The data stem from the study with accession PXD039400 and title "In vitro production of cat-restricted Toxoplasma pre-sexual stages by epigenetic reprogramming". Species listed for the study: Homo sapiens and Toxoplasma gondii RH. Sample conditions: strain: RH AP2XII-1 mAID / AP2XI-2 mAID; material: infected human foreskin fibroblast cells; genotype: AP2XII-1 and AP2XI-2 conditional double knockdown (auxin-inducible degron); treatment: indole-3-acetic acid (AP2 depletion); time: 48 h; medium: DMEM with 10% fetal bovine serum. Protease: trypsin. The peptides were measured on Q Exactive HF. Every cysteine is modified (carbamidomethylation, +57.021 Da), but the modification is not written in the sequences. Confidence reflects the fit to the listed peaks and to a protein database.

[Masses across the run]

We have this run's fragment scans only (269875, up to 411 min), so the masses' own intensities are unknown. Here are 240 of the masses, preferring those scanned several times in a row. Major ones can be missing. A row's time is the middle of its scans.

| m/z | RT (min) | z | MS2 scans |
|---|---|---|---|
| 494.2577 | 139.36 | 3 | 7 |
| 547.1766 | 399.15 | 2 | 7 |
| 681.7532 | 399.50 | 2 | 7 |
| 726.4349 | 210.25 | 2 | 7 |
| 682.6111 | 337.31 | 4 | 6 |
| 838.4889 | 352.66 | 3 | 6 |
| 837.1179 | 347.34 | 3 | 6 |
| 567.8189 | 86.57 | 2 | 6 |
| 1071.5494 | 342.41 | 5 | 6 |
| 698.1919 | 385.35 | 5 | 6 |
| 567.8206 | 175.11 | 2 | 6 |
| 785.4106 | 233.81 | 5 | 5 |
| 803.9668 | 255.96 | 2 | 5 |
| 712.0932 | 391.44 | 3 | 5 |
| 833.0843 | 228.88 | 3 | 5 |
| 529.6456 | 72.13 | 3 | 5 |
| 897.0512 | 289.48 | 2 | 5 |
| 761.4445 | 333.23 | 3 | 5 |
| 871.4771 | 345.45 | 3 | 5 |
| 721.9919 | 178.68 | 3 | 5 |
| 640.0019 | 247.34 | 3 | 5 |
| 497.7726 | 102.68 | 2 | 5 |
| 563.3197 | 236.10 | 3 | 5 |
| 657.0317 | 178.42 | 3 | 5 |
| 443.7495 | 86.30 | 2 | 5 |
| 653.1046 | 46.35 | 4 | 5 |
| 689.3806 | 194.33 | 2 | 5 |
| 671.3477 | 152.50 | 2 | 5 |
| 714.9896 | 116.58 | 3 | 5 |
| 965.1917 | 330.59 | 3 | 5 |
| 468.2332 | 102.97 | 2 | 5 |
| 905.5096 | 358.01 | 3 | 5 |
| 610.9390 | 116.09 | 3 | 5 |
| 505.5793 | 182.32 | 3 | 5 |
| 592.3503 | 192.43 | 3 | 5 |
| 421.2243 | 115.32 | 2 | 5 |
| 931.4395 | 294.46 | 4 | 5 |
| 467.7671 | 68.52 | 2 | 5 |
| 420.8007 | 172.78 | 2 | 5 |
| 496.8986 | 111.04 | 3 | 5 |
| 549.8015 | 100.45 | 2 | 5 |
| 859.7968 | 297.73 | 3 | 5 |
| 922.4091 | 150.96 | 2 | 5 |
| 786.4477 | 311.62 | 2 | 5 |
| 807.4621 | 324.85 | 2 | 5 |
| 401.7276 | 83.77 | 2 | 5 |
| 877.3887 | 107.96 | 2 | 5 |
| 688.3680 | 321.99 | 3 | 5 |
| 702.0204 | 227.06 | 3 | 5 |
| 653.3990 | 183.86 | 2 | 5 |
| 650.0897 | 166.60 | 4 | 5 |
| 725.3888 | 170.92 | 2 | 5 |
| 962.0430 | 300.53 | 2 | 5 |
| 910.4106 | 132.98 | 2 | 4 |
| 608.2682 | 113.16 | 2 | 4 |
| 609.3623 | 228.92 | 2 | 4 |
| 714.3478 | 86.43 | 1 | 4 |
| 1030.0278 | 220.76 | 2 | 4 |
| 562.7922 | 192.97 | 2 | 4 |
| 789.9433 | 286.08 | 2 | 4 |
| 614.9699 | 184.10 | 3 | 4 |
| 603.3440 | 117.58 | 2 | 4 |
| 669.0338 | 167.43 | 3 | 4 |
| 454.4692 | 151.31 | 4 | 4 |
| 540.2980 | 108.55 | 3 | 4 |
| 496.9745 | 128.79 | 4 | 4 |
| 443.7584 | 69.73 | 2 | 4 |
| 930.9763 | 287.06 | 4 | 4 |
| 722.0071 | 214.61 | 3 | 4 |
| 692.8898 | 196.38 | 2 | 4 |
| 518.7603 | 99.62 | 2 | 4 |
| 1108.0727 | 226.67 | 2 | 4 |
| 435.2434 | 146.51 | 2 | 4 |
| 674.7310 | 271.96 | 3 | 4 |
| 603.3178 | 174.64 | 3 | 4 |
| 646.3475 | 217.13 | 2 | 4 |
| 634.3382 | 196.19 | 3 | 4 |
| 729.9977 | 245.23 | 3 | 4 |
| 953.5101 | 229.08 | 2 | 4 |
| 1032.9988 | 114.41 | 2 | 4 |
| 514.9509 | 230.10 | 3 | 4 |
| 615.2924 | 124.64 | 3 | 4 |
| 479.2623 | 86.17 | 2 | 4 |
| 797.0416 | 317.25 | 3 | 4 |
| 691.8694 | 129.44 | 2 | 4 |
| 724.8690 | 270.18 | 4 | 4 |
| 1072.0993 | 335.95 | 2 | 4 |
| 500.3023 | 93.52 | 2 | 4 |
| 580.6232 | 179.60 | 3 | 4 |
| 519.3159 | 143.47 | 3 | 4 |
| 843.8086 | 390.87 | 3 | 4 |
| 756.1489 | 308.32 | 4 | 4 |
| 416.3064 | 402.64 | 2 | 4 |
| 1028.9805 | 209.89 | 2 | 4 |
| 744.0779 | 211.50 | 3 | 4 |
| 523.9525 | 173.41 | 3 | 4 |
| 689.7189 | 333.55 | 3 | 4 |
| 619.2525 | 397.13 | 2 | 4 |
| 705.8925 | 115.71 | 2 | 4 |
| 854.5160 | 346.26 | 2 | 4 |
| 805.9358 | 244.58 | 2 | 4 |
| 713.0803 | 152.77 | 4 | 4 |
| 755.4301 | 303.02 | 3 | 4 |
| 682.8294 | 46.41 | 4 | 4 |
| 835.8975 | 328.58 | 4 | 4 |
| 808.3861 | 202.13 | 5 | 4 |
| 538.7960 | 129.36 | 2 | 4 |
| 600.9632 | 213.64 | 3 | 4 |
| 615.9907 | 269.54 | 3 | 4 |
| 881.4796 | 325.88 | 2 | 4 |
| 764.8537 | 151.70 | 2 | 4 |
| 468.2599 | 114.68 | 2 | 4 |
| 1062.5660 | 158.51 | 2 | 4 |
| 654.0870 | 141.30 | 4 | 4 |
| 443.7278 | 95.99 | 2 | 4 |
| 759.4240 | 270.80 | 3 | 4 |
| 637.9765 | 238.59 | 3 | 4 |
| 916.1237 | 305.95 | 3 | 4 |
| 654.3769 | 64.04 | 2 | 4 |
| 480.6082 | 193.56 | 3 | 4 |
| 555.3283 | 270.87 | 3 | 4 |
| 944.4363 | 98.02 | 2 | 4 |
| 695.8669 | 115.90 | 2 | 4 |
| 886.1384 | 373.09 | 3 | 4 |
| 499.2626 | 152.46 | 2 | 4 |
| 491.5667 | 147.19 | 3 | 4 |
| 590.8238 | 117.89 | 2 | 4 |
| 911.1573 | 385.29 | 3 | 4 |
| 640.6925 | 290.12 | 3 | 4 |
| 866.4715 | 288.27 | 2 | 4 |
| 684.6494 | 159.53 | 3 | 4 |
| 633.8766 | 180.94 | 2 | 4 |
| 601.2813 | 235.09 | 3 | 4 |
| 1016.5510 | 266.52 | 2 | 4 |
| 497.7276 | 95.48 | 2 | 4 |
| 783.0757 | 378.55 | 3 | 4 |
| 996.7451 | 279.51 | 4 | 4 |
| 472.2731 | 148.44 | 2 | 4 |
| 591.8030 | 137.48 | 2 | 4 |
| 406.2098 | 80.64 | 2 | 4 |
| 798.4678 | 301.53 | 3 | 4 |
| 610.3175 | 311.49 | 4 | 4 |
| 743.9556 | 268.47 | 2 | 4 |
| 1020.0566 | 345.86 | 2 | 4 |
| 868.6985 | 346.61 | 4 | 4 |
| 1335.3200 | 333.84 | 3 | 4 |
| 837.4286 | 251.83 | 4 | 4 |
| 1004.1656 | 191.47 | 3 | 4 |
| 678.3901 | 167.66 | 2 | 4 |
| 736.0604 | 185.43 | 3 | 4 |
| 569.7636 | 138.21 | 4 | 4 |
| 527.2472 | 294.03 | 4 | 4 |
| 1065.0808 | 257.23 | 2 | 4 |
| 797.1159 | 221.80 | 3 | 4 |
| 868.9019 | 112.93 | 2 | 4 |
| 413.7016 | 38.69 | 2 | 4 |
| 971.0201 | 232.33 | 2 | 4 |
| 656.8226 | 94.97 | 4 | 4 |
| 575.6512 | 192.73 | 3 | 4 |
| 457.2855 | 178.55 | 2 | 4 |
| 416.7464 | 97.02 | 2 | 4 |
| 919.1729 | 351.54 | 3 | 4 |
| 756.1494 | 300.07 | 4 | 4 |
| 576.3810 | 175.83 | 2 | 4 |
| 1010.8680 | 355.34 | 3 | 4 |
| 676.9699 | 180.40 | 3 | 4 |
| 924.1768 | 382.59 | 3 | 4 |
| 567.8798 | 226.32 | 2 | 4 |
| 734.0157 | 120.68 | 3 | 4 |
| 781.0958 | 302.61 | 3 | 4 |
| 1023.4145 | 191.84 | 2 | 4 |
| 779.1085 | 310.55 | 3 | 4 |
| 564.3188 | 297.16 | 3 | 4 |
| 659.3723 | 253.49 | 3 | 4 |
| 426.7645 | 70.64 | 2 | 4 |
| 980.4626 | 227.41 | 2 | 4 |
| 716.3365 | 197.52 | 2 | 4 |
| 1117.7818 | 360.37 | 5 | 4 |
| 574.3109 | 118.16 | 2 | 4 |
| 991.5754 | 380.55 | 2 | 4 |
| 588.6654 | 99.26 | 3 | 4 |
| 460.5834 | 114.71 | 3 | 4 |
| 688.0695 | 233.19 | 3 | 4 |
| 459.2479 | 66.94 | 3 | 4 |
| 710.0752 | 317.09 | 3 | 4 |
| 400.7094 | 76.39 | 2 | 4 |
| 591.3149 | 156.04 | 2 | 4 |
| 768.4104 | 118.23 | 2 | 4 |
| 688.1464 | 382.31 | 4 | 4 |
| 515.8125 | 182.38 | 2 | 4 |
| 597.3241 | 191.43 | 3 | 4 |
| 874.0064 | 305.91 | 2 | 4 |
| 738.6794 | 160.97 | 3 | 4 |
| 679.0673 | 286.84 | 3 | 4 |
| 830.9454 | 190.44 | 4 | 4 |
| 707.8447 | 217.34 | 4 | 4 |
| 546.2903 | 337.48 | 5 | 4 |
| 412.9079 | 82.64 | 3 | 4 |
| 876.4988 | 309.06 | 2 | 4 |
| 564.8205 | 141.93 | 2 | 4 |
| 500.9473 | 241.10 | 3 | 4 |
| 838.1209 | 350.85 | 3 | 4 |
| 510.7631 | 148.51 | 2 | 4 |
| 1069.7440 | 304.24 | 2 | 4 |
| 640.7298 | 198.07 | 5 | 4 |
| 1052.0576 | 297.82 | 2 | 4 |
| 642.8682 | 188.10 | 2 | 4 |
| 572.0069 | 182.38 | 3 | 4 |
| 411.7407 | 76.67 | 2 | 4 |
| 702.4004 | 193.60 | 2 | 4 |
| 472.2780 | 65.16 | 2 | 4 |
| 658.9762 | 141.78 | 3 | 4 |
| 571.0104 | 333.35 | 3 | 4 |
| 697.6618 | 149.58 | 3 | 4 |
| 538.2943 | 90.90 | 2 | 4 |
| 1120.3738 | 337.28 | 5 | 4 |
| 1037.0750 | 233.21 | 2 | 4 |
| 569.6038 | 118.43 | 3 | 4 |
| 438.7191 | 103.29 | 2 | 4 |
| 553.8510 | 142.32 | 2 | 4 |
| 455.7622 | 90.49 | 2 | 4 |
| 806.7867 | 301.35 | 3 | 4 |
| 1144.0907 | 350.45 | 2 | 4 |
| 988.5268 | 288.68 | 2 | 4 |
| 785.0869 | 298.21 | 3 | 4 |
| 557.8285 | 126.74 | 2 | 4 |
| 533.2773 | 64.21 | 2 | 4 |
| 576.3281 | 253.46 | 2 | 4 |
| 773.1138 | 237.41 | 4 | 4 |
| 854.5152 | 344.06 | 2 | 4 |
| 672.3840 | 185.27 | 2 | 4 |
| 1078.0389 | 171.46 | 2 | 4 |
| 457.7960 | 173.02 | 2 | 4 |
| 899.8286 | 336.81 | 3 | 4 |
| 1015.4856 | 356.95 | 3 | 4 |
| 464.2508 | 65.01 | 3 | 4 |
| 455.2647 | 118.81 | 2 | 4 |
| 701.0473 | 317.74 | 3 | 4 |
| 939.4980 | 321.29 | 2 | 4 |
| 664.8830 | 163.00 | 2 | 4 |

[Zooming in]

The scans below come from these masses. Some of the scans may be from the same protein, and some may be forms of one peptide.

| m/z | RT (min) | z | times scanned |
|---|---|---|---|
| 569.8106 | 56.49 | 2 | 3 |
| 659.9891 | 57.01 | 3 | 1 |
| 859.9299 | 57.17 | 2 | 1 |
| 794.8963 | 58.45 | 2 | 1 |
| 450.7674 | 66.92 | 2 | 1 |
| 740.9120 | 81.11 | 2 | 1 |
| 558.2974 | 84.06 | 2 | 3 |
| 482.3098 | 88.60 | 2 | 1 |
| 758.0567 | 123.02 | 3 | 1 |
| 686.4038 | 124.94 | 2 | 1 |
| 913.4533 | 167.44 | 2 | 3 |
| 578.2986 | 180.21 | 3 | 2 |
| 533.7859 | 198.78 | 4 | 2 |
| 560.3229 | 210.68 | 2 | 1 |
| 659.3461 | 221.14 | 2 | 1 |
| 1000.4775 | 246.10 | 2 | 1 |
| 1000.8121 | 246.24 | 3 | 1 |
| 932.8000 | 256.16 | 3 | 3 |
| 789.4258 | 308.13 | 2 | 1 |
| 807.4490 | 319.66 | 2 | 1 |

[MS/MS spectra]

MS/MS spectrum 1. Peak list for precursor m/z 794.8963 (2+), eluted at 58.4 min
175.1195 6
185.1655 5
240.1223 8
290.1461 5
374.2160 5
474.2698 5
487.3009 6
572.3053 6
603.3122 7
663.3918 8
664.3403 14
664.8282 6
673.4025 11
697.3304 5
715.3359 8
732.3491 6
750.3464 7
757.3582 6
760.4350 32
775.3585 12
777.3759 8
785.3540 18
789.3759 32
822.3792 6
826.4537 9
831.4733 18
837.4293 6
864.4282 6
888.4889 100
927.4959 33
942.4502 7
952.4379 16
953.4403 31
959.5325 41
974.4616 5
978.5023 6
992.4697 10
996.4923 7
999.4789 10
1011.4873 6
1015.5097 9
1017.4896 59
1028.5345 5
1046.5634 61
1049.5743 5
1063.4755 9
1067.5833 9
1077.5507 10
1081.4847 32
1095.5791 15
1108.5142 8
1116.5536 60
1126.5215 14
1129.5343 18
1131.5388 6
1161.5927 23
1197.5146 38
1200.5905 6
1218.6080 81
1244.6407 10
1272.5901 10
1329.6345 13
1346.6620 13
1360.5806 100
Ranking:
1. LEQGDSAGASSVLGAAR (prob. 90%)
Source protein: Signal recognition particle subunit SRP72 (TGRH88_005910, A0A7J6KEE9, Toxoplasma gondii)
Annotation: y1+ 175.12 | y4+ 374.22 | y5+ 487.30 | y15-H2O++ 664.83 | y7+ 673.40 | y8+ 760.44 | y9+ 831.47 | y10+ 888.49 | y11+ 959.53 | y12+ 1046.56 | y13+ 1161.59 | y14-H2O+ 1200.59 | y14+ 1218.61 | y15-NH3+ 1329.63 | y15+ 1346.66

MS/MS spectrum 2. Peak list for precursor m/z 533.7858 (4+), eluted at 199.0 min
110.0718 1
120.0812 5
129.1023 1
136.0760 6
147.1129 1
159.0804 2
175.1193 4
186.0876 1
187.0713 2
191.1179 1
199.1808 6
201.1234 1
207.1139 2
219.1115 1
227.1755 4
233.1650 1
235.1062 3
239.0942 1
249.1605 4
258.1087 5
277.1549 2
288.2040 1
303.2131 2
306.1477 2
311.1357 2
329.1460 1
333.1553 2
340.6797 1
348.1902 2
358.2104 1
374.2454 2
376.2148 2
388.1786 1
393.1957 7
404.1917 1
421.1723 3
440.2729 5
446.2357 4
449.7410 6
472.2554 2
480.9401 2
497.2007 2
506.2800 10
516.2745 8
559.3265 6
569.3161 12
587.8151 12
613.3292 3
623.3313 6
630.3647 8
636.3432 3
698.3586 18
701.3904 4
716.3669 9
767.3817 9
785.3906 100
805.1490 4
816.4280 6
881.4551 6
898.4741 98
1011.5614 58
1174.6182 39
Ranking:
1. LLFANAADAAYLLSEEHKR (prob. 99%)
Source protein: Putative transmembrane protein (BN1205_067760, B9PMS1, Toxoplasma gondii)
Annotation: H immonium 110.07 | F immonium 120.08 | Y immonium 136.08 | y1+ 175.12 | internal-AN 186.09 | internal-AD 187.07 | internal-FA-CO 191.12 | a2+ 199.18 | internal-LS 201.12 | internal-AY-CO 207.11 | internal-FA 219.11 | b2+ 227.18 | internal-AY 235.11 | internal-YL-CO 249.16 | internal-AAD 258.11 | internal-YL 277.15 | y2+ 303.21 | internal-AAY 306.15 | internal-AADA 329.15 | internal-FAN 333.16 | y5-H2O++ 340.68 | internal-AYL 348.19 | b3+ 374.25 | y6++ 393.20 | internal-FANA 404.19 | internal-DAAY 421.17 | y3+ 440.27 | y7++ 449.74 | y8++ 506.28 | b5+ 559.33 | y4+ 569.32 | y9++ 587.82 | b6-NH3+ 613.33 | y10++ 623.33 | b6+ 630.36 | y5+ 698.36 | b7+ 701.39 | y12++ 716.37 | y6-H2O+ 767.38 | y6+ 785.39 | b8+ 816.43 | y7-NH3+ 881.46 | y7+ 898.47 | y8+ 1011.56 | y9+ 1174.62

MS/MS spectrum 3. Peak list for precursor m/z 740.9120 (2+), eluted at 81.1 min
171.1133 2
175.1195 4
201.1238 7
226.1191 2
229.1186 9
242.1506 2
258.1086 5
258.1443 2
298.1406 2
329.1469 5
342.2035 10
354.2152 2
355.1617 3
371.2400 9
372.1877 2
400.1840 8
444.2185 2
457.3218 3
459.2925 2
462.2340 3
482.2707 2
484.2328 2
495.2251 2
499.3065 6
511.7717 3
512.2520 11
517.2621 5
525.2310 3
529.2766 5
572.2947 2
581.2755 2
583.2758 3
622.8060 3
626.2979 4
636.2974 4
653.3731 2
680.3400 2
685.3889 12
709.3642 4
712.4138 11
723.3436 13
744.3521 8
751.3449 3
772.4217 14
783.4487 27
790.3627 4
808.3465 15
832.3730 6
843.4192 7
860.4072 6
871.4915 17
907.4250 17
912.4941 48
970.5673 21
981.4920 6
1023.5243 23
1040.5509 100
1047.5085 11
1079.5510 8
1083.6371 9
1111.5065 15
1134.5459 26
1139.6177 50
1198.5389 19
Ranking:
1. DILVQEANVQPVR (prob. 99%)
Source protein: Serine/threonine-protein phosphatase (BN1205_064990, B9Q7H0, Toxoplasma gondii)
Annotation: y1+ 175.12 | a2+ 201.12 | internal-QP 226.12 | b2+ 229.12 | internal-QE 258.11 | internal-QEA 329.15 | b3+ 342.20 | y3-NH3+ 354.22 | y3+ 371.24 | y4-NH3+ 482.27 | y4+ 499.31 | y9-H2O++ 511.77 | y6+ 712.41 | y7+ 783.45 | y8+ 912.49 | y9-NH3+ 1023.52 | y9+ 1040.55 | y10+ 1139.62

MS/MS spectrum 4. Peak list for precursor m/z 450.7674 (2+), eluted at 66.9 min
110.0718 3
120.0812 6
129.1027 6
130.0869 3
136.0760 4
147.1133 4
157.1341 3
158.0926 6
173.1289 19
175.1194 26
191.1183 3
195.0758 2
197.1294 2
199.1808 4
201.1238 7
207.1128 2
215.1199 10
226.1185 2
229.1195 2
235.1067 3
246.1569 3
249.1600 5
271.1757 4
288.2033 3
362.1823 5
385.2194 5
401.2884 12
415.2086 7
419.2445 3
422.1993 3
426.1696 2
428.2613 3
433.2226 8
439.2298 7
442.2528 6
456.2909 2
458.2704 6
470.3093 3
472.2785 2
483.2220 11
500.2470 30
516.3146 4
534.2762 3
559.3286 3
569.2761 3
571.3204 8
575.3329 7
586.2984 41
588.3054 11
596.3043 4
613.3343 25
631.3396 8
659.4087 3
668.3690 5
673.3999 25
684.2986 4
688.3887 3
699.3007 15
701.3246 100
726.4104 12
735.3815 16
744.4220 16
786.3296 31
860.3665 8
Ranking:
1. RLDDLLR (prob. 98%)
Source protein: Signal recognition particle subunit SRP72 (TGRH88_005910, A0A7J6KEE9, Toxoplasma gondii) (or a close relative)
Annotation: y1-NH3+ 158.09 | y1+ 175.12 | y2-NH3+ 271.18 | y2+ 288.20 | b3+ 385.22 | y3+ 401.29 | parent-NH3++ 442.25 | b4-NH3+ 483.22 | b4+ 500.25 | y4+ 516.31 | b5-NH3+ 596.30 | b5+ 613.33 | y5+ 631.34 | b6+ 726.41 | y6+ 744.42

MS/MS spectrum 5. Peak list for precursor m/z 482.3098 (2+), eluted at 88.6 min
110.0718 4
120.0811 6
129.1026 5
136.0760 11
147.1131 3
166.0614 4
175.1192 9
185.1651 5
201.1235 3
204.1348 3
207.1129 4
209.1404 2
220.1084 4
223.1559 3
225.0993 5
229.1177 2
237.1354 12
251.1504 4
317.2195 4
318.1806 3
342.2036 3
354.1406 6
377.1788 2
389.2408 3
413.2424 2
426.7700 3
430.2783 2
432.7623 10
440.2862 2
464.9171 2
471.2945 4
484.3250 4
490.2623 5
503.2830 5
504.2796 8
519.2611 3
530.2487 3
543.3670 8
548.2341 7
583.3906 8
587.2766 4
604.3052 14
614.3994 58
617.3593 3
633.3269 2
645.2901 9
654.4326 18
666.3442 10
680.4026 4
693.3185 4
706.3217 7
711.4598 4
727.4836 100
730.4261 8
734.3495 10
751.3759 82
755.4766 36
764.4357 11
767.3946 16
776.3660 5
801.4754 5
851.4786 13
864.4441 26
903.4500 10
Ranking:
1. VHLALAALR (prob. 98%)
Source protein: Signal recognition particle subunit SRP72 (TGRH88_005910, A0A7J6KEE9, Toxoplasma gondii)
Annotation: H immonium 110.07 | y1+ 175.12 | a2+ 209.14 | b2+ 237.14 | y4+ 430.28 | y5+ 543.37 | y6+ 614.40 | y7+ 727.48
Looks chimeric with: VIFNLSDR, 2+, precursor 482.27. Ions: y3+ 377.18 | y4+ 490.26 | y5+ 604.31 | y6+ 751.38

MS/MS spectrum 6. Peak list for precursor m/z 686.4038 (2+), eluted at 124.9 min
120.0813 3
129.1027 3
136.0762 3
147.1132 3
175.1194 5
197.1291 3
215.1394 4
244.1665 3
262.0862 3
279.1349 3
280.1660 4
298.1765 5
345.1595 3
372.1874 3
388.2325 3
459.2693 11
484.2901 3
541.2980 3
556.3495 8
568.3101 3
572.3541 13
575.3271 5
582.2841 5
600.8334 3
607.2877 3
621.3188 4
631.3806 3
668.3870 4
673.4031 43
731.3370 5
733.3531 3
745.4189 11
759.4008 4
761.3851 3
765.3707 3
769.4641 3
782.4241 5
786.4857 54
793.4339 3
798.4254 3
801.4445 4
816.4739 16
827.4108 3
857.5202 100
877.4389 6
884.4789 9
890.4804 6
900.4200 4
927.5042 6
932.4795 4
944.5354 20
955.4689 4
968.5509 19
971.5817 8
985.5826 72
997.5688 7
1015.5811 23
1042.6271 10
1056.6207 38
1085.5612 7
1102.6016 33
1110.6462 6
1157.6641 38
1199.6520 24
Ranking:
1. LTTAQALTLAVNR (prob. 99%)
Source protein: Signal recognition particle subunit SRP72 (TGRH88_005910, A0A7J6KEE9, Toxoplasma gondii)
Annotation: y1+ 175.12 | b2-H2O+ 197.13 | b2+ 215.14 | b3-H2O+ 298.18 | internal-TAQA 372.19 | y3+ 388.23 | y4+ 459.27 | y9-H2O++ 484.29 | b6-H2O+ 568.31 | y5+ 572.35 | y6+ 673.40 | y7-NH3+ 769.46 | y7+ 786.49 | y8+ 857.52 | y9-NH3+ 968.55 | y9+ 985.58 | y10+ 1056.62 | y11+ 1157.66
Looks chimeric with: VAPSAQQLTLWR, 2+, precursor 685.38. Ions: y6+ 816.47 | y7+ 944.54 | y9+ 1102.60 | y10+ 1199.65

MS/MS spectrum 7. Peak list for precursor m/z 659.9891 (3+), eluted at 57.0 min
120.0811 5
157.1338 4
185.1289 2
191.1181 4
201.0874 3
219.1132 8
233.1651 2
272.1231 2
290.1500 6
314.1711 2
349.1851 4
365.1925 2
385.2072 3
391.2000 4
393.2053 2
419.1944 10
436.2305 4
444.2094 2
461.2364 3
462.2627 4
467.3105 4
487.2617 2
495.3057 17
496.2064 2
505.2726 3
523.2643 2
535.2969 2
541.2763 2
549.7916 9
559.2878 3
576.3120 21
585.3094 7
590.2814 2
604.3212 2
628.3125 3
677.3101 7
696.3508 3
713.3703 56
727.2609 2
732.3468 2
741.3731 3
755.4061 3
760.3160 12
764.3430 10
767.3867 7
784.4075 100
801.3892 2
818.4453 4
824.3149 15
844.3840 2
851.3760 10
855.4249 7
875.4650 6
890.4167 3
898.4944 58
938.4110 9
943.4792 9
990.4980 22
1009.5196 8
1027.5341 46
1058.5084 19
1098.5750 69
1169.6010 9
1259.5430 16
Ranking:
1. ALVGAVHASSFSSSSEQDAK (prob. 90%)
Source protein: Signal recognition particle subunit SRP72 (TGRH88_005910, A0A7J6KEE9, Toxoplasma gondii)
Annotation: F immonium 120.08 | a2+ 157.13 | b2+ 185.13 | y4-NH3+ 444.21 | y4+ 461.24 | y5+ 590.28 | y6+ 677.31 | y7+ 764.34 | y8+ 851.38 | y9+ 938.41 | y12+ 1259.54

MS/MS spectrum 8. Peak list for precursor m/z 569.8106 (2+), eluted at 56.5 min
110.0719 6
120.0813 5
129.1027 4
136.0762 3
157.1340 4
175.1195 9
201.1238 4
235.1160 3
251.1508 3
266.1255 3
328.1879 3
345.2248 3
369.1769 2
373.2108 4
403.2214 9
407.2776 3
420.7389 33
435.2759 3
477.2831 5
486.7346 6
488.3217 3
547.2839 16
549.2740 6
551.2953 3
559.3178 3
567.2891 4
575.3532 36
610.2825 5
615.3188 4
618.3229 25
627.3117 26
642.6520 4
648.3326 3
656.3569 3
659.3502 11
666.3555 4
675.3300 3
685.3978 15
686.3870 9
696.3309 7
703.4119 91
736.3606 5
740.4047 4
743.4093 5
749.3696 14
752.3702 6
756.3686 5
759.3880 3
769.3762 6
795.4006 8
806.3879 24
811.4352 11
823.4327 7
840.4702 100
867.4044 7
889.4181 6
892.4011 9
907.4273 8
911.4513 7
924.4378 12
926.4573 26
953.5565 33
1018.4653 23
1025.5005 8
Ranking:
1. IVDALPPEER (prob. 90%)
Source protein: Signal recognition particle subunit SRP72 (TGRH88_005910, A0A7J6KEE9, Toxoplasma gondii)
Annotation: y1+ 175.12 | b3+ 328.19 | y5-NH3+ 610.28 | y5+ 627.31 | y7+ 811.44 | y8+ 926.46

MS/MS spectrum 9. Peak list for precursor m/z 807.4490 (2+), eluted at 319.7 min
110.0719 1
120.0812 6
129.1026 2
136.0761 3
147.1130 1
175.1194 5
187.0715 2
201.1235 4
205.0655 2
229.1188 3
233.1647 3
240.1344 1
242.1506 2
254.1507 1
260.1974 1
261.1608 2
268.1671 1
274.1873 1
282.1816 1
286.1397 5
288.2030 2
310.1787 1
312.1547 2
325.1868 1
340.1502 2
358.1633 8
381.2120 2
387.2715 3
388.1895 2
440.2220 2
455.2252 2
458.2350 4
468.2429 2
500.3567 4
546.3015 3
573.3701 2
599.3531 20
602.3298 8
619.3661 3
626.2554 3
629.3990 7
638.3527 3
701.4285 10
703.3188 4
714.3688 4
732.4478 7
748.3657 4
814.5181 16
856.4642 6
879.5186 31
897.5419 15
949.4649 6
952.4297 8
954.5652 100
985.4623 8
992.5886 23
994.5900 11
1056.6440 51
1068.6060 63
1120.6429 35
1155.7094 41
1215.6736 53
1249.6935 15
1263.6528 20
Ranking:
1. EGVLFNPLDELLVR (prob. 99%)
Source protein: Probable lysosomal cobalamin protein (BN1205_094220, A0A125YUG1, Toxoplasma gondii)
Annotation: F immonium 120.08 | y1+ 175.12 | b2+ 187.07 | y2+ 274.19 | b3+ 286.14 | internal-NPL 325.19 | b4-H2O+ 381.21 | y3+ 387.27 | y4+ 500.36 | y5+ 629.40 | y8+ 954.57 | y9+ 1068.61 | y10+ 1215.67
Looks chimeric with: EVEVVEIIQATIIR, 2+, precursor 806.47. Ions: b2+ 229.12 | y2+ 288.20 | b3+ 358.16 | y5+ 573.37 | y6+ 701.43 | y7+ 814.52 | y9+ 1056.64 | y10+ 1155.71

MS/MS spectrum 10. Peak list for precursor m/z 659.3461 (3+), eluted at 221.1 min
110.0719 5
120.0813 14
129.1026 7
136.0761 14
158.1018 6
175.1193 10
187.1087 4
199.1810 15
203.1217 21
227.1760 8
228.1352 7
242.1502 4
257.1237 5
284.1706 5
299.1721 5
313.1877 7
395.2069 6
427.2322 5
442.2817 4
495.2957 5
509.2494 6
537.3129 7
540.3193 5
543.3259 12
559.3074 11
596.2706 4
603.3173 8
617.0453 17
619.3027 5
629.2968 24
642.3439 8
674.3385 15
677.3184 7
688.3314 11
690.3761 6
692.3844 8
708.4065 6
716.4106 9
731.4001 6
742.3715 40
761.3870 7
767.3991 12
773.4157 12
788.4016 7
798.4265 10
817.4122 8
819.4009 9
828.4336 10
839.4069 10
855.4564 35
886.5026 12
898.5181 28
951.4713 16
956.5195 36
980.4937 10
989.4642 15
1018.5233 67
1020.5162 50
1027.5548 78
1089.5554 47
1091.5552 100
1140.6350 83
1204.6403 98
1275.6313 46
Compared with scan 2, this peptide measures about 156.10 Da lighter. Shared peaks include scan 2's b2+. Shifted by that mass: that scan's y3+ to 284.17 (y2+ here), y6+ to 629.30 (y5+ here), y7+ to 742.37 (y6+ here), y8+ to 855.46 (y7+ here), y9+ to 1018.52 (y8+ here).
Ranking:
1. LLFANAADAAYLLSEEHK (prob. 90%)
Source protein: Putative transmembrane protein (BN1205_067760, B9PMS1, Toxoplasma gondii)
Annotation: H immonium 110.07 | F immonium 120.08 | y1-H2O+ 129.10 | Y immonium 136.08 | a2+ 199.18 | b2+ 227.18 | internal-ANA 257.12 | y2+ 284.17 | y3-H2O+ 395.21 | y5+ 629.30 | y6+ 742.37 | b8-H2O+ 798.43 | y7+ 855.46 | y8+ 1018.52 | y9+ 1089.56 | y11+ 1275.63

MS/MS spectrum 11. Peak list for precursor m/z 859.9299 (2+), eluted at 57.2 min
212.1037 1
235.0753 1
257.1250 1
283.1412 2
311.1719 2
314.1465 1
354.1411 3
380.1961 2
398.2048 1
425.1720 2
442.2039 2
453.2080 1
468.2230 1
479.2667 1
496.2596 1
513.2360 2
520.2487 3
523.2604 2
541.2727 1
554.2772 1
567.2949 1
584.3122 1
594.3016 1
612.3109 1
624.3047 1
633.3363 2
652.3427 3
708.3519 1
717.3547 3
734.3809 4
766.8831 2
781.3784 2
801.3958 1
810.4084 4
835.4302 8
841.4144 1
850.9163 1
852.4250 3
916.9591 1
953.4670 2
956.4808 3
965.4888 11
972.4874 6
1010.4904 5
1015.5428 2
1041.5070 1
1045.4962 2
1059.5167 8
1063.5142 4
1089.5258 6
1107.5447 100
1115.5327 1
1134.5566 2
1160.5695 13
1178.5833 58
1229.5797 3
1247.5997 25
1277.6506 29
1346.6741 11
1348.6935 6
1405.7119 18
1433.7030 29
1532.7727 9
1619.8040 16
Ranking:
1. GGAQGAVAPGTAEATTGFR (prob. 99%)
Source protein: Signal recognition particle subunit SRP72 (TGRH88_005910, A0A7J6KEE9, Toxoplasma gondii)
Annotation: internal-GAQ 257.13 | b4+ 314.15 | b5-NH3+ 354.14 | b6+ 442.20 | b7-H2O+ 523.26 | b7+ 541.27 | y11++ 554.28 | a8+ 584.31 | b8-H2O+ 594.30 | b8+ 612.31 | y6+ 652.34 | y7+ 781.38 | parent-H2O++ 850.92 | y8+ 852.43 | y9+ 953.47 | y10+ 1010.49 | y11-H2O+ 1089.53 | y11+ 1107.54 | y12-H2O+ 1160.57 | y12+ 1178.58 | y13+ 1277.65 | y14+ 1348.69 | y15+ 1405.71

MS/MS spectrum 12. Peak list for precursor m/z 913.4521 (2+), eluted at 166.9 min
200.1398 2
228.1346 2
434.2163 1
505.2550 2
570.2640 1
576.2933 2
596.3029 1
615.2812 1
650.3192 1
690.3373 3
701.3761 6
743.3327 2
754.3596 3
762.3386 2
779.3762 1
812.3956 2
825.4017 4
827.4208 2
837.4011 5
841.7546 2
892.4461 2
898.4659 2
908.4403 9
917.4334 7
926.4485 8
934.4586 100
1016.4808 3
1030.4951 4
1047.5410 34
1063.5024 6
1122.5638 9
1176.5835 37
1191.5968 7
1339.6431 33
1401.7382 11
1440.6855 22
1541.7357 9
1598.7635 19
Ranking:
1. NLGTTYELPFNAACVR (prob. 99%)
Source protein: Signal recognition particle subunit SRP72 (TGRH88_005910, A0A7J6KEE9, Toxoplasma gondii)
Annotation: a2+ 200.14 | b2+ 228.13 | y3+ 434.22 | y4+ 505.26 | y5+ 576.29 | b6+ 650.32 | y6+ 690.34 | b7-NH3+ 762.34 | y7+ 837.40 | b8+ 892.45 | y8-NH3+ 917.43 | y8+ 934.46 | y9+ 1047.54 | y10+ 1176.58 | y11+ 1339.64 | y12+ 1440.69 | y13+ 1541.74 | y14+ 1598.76

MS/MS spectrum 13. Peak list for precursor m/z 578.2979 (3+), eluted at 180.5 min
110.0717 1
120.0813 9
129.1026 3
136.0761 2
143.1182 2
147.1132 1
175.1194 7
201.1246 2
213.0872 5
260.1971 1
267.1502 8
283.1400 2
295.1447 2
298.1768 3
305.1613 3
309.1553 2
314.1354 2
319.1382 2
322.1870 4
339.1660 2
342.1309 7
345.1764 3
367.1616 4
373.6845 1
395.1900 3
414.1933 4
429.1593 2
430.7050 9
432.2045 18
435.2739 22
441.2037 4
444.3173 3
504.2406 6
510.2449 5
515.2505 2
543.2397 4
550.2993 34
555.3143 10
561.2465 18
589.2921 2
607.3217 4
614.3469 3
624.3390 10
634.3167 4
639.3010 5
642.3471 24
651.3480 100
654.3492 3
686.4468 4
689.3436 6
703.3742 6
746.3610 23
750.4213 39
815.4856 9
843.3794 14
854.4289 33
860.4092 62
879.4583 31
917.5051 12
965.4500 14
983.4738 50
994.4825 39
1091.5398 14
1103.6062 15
Ranking:
1. KSEPLSPDEVTDLFR (prob. 99%)
Source protein: Signal recognition particle subunit SRP72 (TGRH88_005910, A0A7J6KEE9, Toxoplasma gondii)
Annotation: F immonium 120.08 | y1+ 175.12 | internal-LS 201.12 | internal-PD 213.09 | internal-PLS 298.18 | y2-NH3+ 305.16 | internal-SEP 314.14 | y2+ 322.19 | internal-PDE 342.13 | b3+ 345.18 | internal-SPDE 429.16 | y3+ 435.27 | y4+ 550.30 | b5+ 555.31 | b6-H2O+ 624.34 | y5-NH3+ 634.32 | internal-PLSPDE 639.30 | b6+ 642.35 | y5+ 651.35 | y6+ 750.42 | b8+ 854.43 | y7+ 879.46 | b9-H2O+ 965.45 | b9+ 983.47 | y8+ 994.48 | y9+ 1091.54

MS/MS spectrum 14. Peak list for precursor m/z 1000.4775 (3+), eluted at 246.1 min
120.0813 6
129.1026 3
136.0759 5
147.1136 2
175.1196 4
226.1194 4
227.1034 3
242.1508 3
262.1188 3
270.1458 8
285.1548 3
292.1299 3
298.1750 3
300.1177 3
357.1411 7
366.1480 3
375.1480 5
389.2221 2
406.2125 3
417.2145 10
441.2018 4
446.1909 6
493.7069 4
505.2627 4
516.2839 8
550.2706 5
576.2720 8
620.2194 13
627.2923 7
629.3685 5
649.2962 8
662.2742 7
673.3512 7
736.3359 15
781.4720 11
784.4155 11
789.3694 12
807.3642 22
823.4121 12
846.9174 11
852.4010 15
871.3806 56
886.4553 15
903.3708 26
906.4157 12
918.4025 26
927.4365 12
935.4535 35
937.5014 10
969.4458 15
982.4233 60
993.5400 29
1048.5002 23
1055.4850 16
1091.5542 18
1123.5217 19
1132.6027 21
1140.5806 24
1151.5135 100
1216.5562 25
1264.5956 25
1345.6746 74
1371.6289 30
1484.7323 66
Ranking:
1. IDEHMNYTFIQFNPSLLQASGADMQK selected as M+1 (prob. 80%)
2. IDEHMNYTFIQFN(+0.98)PSLLQASGADMQK (prob. 5%)
3. anything else (prob. 15%)
A deamidated peptide is hard to tell from a heavier isotope of the unmodified one.
Source protein: Serine/threonine-protein phosphatase (BN1205_064990, B9Q7H0, Toxoplasma gondii)
Annotation (best match): F immonium 120.08 | y1-H2O+ 129.10 | Y immonium 136.08 | y1+ 147.11 | internal-PSL 298.18 | internal-FIQ 389.22 | y3+ 406.21 | b8-H2O++ 493.71 | y6+ 649.30 | y13++ 673.35 | y7+ 736.34 | y8-H2O+ 789.37 | y8+ 807.36 | b7+ 903.37 | y9-NH3+ 918.40 | y10+ 1048.50 | b19-NH3++ 1123.52 | y13+ 1345.67

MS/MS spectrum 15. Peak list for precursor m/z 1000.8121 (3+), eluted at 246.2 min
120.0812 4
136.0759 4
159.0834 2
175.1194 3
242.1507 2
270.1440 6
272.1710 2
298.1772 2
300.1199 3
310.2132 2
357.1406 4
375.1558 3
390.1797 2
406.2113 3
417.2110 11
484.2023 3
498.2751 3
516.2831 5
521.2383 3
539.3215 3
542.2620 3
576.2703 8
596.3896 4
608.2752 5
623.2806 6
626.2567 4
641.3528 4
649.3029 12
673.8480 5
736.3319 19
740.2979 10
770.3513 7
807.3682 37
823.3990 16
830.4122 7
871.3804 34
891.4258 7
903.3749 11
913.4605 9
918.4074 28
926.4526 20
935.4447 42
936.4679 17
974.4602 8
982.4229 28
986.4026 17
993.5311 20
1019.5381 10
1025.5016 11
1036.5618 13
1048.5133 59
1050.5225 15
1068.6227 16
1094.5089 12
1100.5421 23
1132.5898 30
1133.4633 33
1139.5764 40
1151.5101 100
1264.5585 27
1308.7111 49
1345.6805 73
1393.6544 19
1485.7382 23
Ranking:
1. IDEHMNYTFIQFNPSLLQASGADMQK selected as M+2 (prob. 85%)
2. anything else (prob. 15%)
Source protein: Serine/threonine-protein phosphatase (BN1205_064990, B9Q7H0, Toxoplasma gondii)
Annotation: F immonium 120.08 | Y immonium 136.08 | internal-PSL 298.18 | internal-QFN 390.18 | y3+ 406.21 | y4+ 521.24 | internal-PSLLQ 539.32 | b5+ 626.26 | y6+ 649.30 | y7+ 736.33 | b6+ 740.30 | b12++ 770.35 | y8+ 807.37 | b7+ 903.37 | y9-NH3+ 918.41 | b8-H2O+ 986.40 | y10+ 1048.51 | b9-H2O+ 1133.46 | b10+ 1264.56 | y13+ 1345.68

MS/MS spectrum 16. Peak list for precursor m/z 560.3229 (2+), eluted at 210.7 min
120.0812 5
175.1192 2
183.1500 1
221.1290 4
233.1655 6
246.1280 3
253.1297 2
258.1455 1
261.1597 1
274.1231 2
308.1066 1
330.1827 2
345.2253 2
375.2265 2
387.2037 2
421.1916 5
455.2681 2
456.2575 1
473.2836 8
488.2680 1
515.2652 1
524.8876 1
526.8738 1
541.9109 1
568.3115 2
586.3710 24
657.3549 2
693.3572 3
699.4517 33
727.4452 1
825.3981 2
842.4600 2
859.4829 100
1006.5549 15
Ranking:
1. LFCLLQLGR (prob. 99%)
Source protein: Signal recognition particle subunit SRP72 (TGRH88_005910, A0A7J6KEE9, Toxoplasma gondii)
Annotation: F immonium 120.08 | y1+ 175.12 | a2+ 233.17 | internal-CL-CO 246.13 | b2+ 261.16 | internal-CL 274.12 | internal-FC 308.11 | y3+ 345.23 | internal-CLL 387.20 | b3+ 421.19 | y4-NH3+ 456.26 | y4+ 473.28 | internal-CLLQ 515.27 | y5+ 586.37 | y6+ 699.45 | y7-NH3+ 842.46 | y7+ 859.48 | y8+ 1006.55

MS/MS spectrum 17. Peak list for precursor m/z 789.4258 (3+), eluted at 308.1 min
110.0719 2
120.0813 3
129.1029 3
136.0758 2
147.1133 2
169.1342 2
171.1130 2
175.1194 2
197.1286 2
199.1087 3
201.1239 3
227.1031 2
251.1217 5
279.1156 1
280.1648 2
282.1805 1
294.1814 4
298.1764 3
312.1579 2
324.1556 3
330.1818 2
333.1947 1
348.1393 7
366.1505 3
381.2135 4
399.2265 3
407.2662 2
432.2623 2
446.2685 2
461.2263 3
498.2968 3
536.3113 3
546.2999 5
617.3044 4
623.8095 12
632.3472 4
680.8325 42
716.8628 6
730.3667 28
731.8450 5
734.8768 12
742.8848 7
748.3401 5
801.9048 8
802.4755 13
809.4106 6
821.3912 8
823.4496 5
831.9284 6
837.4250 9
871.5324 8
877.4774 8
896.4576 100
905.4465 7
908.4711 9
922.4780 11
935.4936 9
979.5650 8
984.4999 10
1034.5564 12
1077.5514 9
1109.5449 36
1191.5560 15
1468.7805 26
Ranking:
1. TPVTVVGDIHGQFHDLLEIFK selected as M+1 (prob. 90%)
Source protein: Serine/threonine-protein phosphatase (BN1205_064990, B9Q7H0, Toxoplasma gondii)
Annotation: H immonium 110.07 | F immonium 120.08 | y1-H2O+ 129.10 | y1+ 147.11 | a2+ 171.11 | b2+ 199.11 | b3-H2O+ 280.16 | y2+ 294.18 | b3+ 298.18 | b4-H2O+ 381.21 | b4+ 399.23 | y3+ 407.27 | b5+ 498.30 | y4+ 536.31 | y18++ 1034.56

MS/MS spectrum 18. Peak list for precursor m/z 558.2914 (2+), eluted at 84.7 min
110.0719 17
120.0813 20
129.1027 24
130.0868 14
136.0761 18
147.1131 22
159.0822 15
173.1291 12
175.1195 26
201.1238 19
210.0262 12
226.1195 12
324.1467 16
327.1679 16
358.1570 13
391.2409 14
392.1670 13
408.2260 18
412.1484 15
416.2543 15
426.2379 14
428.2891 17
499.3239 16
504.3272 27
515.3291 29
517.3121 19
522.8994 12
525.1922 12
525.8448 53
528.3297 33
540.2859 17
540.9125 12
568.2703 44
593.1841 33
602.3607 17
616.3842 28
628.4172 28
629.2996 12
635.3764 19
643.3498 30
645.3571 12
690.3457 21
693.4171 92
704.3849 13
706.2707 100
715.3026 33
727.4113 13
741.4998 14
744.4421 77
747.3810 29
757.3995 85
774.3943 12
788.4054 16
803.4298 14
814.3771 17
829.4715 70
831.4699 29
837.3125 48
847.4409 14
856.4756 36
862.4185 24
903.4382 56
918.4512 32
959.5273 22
Ranking:
1. PGASLQRACR (prob. 50%)
2. anything else (prob. 50%)
Source protein: Beta-1,4-galactosyltransferase 1 (B4GALT1, P15291, Homo sapiens), if the peptide is right
Annotation: y1+ 175.12 | b3+ 226.12 | b5-H2O+ 408.23 | b5+ 426.24 | y5+ 690.35 | y6+ 803.43

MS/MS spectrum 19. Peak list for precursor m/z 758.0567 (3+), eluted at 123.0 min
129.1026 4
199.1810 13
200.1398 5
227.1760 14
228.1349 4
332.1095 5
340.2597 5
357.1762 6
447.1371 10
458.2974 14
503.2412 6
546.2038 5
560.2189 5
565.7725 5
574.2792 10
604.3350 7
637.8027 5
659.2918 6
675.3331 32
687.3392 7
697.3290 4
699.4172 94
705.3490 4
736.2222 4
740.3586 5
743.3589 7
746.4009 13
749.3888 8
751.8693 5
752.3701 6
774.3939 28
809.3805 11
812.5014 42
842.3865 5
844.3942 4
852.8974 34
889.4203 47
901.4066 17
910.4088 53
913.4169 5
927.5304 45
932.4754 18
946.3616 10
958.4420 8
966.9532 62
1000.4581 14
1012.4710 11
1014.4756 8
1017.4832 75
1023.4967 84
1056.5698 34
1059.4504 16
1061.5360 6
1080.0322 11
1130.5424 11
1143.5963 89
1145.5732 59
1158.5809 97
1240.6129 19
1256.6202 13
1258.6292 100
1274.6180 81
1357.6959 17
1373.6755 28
Ranking:
1. ILLLDSDEVEKQDVTACAPR (prob. 99%)
Source protein: Signal recognition particle subunit SRP72 (TGRH88_005910, A0A7J6KEE9, Toxoplasma gondii)
Annotation: a2+ 199.18 | b2+ 227.18 | internal-SDE 332.11 | b3+ 340.26 | internal-DSDE 447.14 | y4+ 503.24 | y5+ 574.28 | y6+ 675.33 | y12++ 687.34 | y13-NH3++ 743.36 | y13++ 751.87 | y13++ isotope 752.37 | y7+ 774.39 | y14++ 809.38 | y15++ 852.90 | y8+ 889.42 | y16-H2O++ 901.41 | y16++ 910.41 | y17-NH3++ 958.44 | y17++ 966.95 | y9-NH3+ 1000.46 | y9+ 1017.48 | y18++ 1023.50 | y19++ 1080.03 | y10+ 1145.57 | y11-H2O+ 1256.62 | y11+ 1274.62 | y12+ 1373.68
Looks chimeric with: NLEPEWAAAASEVK, 2+, precursor 757.88. Ions: b2+ 228.13 | b3+ 357.18 | y6+ 604.34 | y8+ 746.40 | y11+ 1158.58

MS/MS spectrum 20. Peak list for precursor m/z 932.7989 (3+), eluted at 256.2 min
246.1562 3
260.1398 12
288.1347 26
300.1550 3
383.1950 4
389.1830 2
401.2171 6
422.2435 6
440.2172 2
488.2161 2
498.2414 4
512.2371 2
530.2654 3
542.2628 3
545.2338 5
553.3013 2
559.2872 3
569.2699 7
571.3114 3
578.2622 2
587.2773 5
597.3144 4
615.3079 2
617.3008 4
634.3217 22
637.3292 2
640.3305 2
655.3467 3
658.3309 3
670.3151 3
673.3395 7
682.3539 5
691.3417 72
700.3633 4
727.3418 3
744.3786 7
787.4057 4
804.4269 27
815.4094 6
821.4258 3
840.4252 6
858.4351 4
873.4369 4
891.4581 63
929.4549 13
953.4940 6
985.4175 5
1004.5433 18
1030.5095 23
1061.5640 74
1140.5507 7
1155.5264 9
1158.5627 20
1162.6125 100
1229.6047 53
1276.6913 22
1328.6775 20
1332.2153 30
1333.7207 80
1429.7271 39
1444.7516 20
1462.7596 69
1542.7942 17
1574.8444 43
Ranking:
1. TAGEGPEEVDVAVLTVAQTNAFVHDAR (prob. 99%)
Source protein: Signal recognition particle subunit SRP72 (TGRH88_005910, A0A7J6KEE9, Toxoplasma gondii)
Annotation: y2+ 246.16 | y4+ 498.24 | y5+ 597.31 | y11++ 615.31 | y6-NH3+ 727.34 | y6+ 744.38 | y7+ 815.41 | y15++ 821.43 | y8+ 929.45 | b10+ 985.42 | y19-H2O++ 1004.54 | y9+ 1030.51 | y10-H2O+ 1140.55 | b12+ 1155.53 | y10+ 1158.56 | y11+ 1229.60 | y12+ 1328.68 | y13+ 1429.73 | y14+ 1542.79
Looks chimeric with: TWIEGLTGLSIGPDFQK, 2+, precursor 931.49. Ions: b2+ 288.13 | b3+ 401.22 | y3+ 422.24 | b4+ 530.27 | y5+ 634.32 | y6+ 691.34 | b6+ 700.36 | y7+ 804.43 | b8+ 858.44 | y8+ 891.46 | y10+ 1061.56 | y11+ 1162.61 | y15+ 1574.84

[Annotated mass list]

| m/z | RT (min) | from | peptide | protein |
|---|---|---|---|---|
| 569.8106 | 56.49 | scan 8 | IVDALPPEER | Signal recognition particle subunit SRP72 (A0A7J6KEE9) |
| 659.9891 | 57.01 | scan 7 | ALVGAVHASSFSSSSEQDAK | Signal recognition particle subunit SRP72 (A0A7J6KEE9) |
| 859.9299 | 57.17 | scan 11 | GGAQGAVAPGTAEATTGFR | Signal recognition particle subunit SRP72 (A0A7J6KEE9) |
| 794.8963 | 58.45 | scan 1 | LEQGDSAGASSVLGAAR | Signal recognition particle subunit SRP72 (A0A7J6KEE9) |
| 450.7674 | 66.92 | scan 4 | RLDDLLR | Signal recognition particle subunit SRP72 (A0A7J6KEE9) (or a close relative) |
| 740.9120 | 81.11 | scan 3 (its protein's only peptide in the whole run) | DILVQEANVQPVR | Serine/threonine-protein phosphatase (B9Q7H0) (rests on one peptide) |
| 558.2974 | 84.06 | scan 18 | PGASLQRACR (only a guess) | B4GALT1, if the peptide is right |
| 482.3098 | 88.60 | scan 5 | VHLALAALR | Signal recognition particle subunit SRP72 (A0A7J6KEE9) |
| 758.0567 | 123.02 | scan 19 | ILLLDSDEVEKQDVTACAPR | Signal recognition particle subunit SRP72 (A0A7J6KEE9) |
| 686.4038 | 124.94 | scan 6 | LTTAQALTLAVNR | Signal recognition particle subunit SRP72 (A0A7J6KEE9) |
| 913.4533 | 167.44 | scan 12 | NLGTTYELPFNAACVR | Signal recognition particle subunit SRP72 (A0A7J6KEE9) |
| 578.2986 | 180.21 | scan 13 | KSEPLSPDEVTDLFR | Signal recognition particle subunit SRP72 (A0A7J6KEE9) |
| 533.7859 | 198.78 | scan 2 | LLFANAADAAYLLSEEHKR | Putative transmembrane protein (B9PMS1) |
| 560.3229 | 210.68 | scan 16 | LFCLLQLGR | Signal recognition particle subunit SRP72 (A0A7J6KEE9) |
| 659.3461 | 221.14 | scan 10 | LLFANAADAAYLLSEEHK | Putative transmembrane protein (B9PMS1) |
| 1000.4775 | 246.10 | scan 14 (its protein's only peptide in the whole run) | IDEHMNYTFIQFNPSLLQASGADMQK selected as M+1 (uncertain) | Serine/threonine-protein phosphatase (B9Q7H0) (rests on one peptide) |
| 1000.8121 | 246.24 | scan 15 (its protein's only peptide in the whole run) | IDEHMNYTFIQFNPSLLQASGADMQK selected as M+2 | Serine/threonine-protein phosphatase (B9Q7H0) (rests on one peptide) |
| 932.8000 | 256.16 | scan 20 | TAGEGPEEVDVAVLTVAQTNAFVHDAR | Signal recognition particle subunit SRP72 (A0A7J6KEE9) |
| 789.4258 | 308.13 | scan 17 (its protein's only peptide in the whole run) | TPVTVVGDIHGQFHDLLEIFK selected as M+1 | Serine/threonine-protein phosphatase (B9Q7H0) (rests on one peptide) |
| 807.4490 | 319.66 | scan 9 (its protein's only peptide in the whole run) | EGVLFNPLDELLVR | Probable lysosomal cobalamin protein (A0A125YUG1) (rests on one peptide) |

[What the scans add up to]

- Scans 1, 4, 5, 6, 7, 8, 11, 12, 13, 16, 19 and 20: 12 peptides of Signal recognition particle subunit SRP72 (TGRH88_005910, A0A7J6KEE9, Toxoplasma gondii). These scans cover residues 9-30, 55-63, 118-127, 197-212, 284-310, 352-364, 440-465, 569-588, 601-620 and 686-704 of its 731 residues. 1 of the peptides could also come from a close relative.
- Scans 2 and 10: 2 peptides of Putative transmembrane protein (BN1205_067760, B9PMS1, Toxoplasma gondii). These scans cover residues 254-272 of its 297 residues.
- Scans 3, 14, 15 and 17: 3 peptides of Serine/threonine-protein phosphatase (BN1205_064990, B9Q7H0, Toxoplasma gondii). These scans cover residues 73-106 and 315-340 of its 347 residues.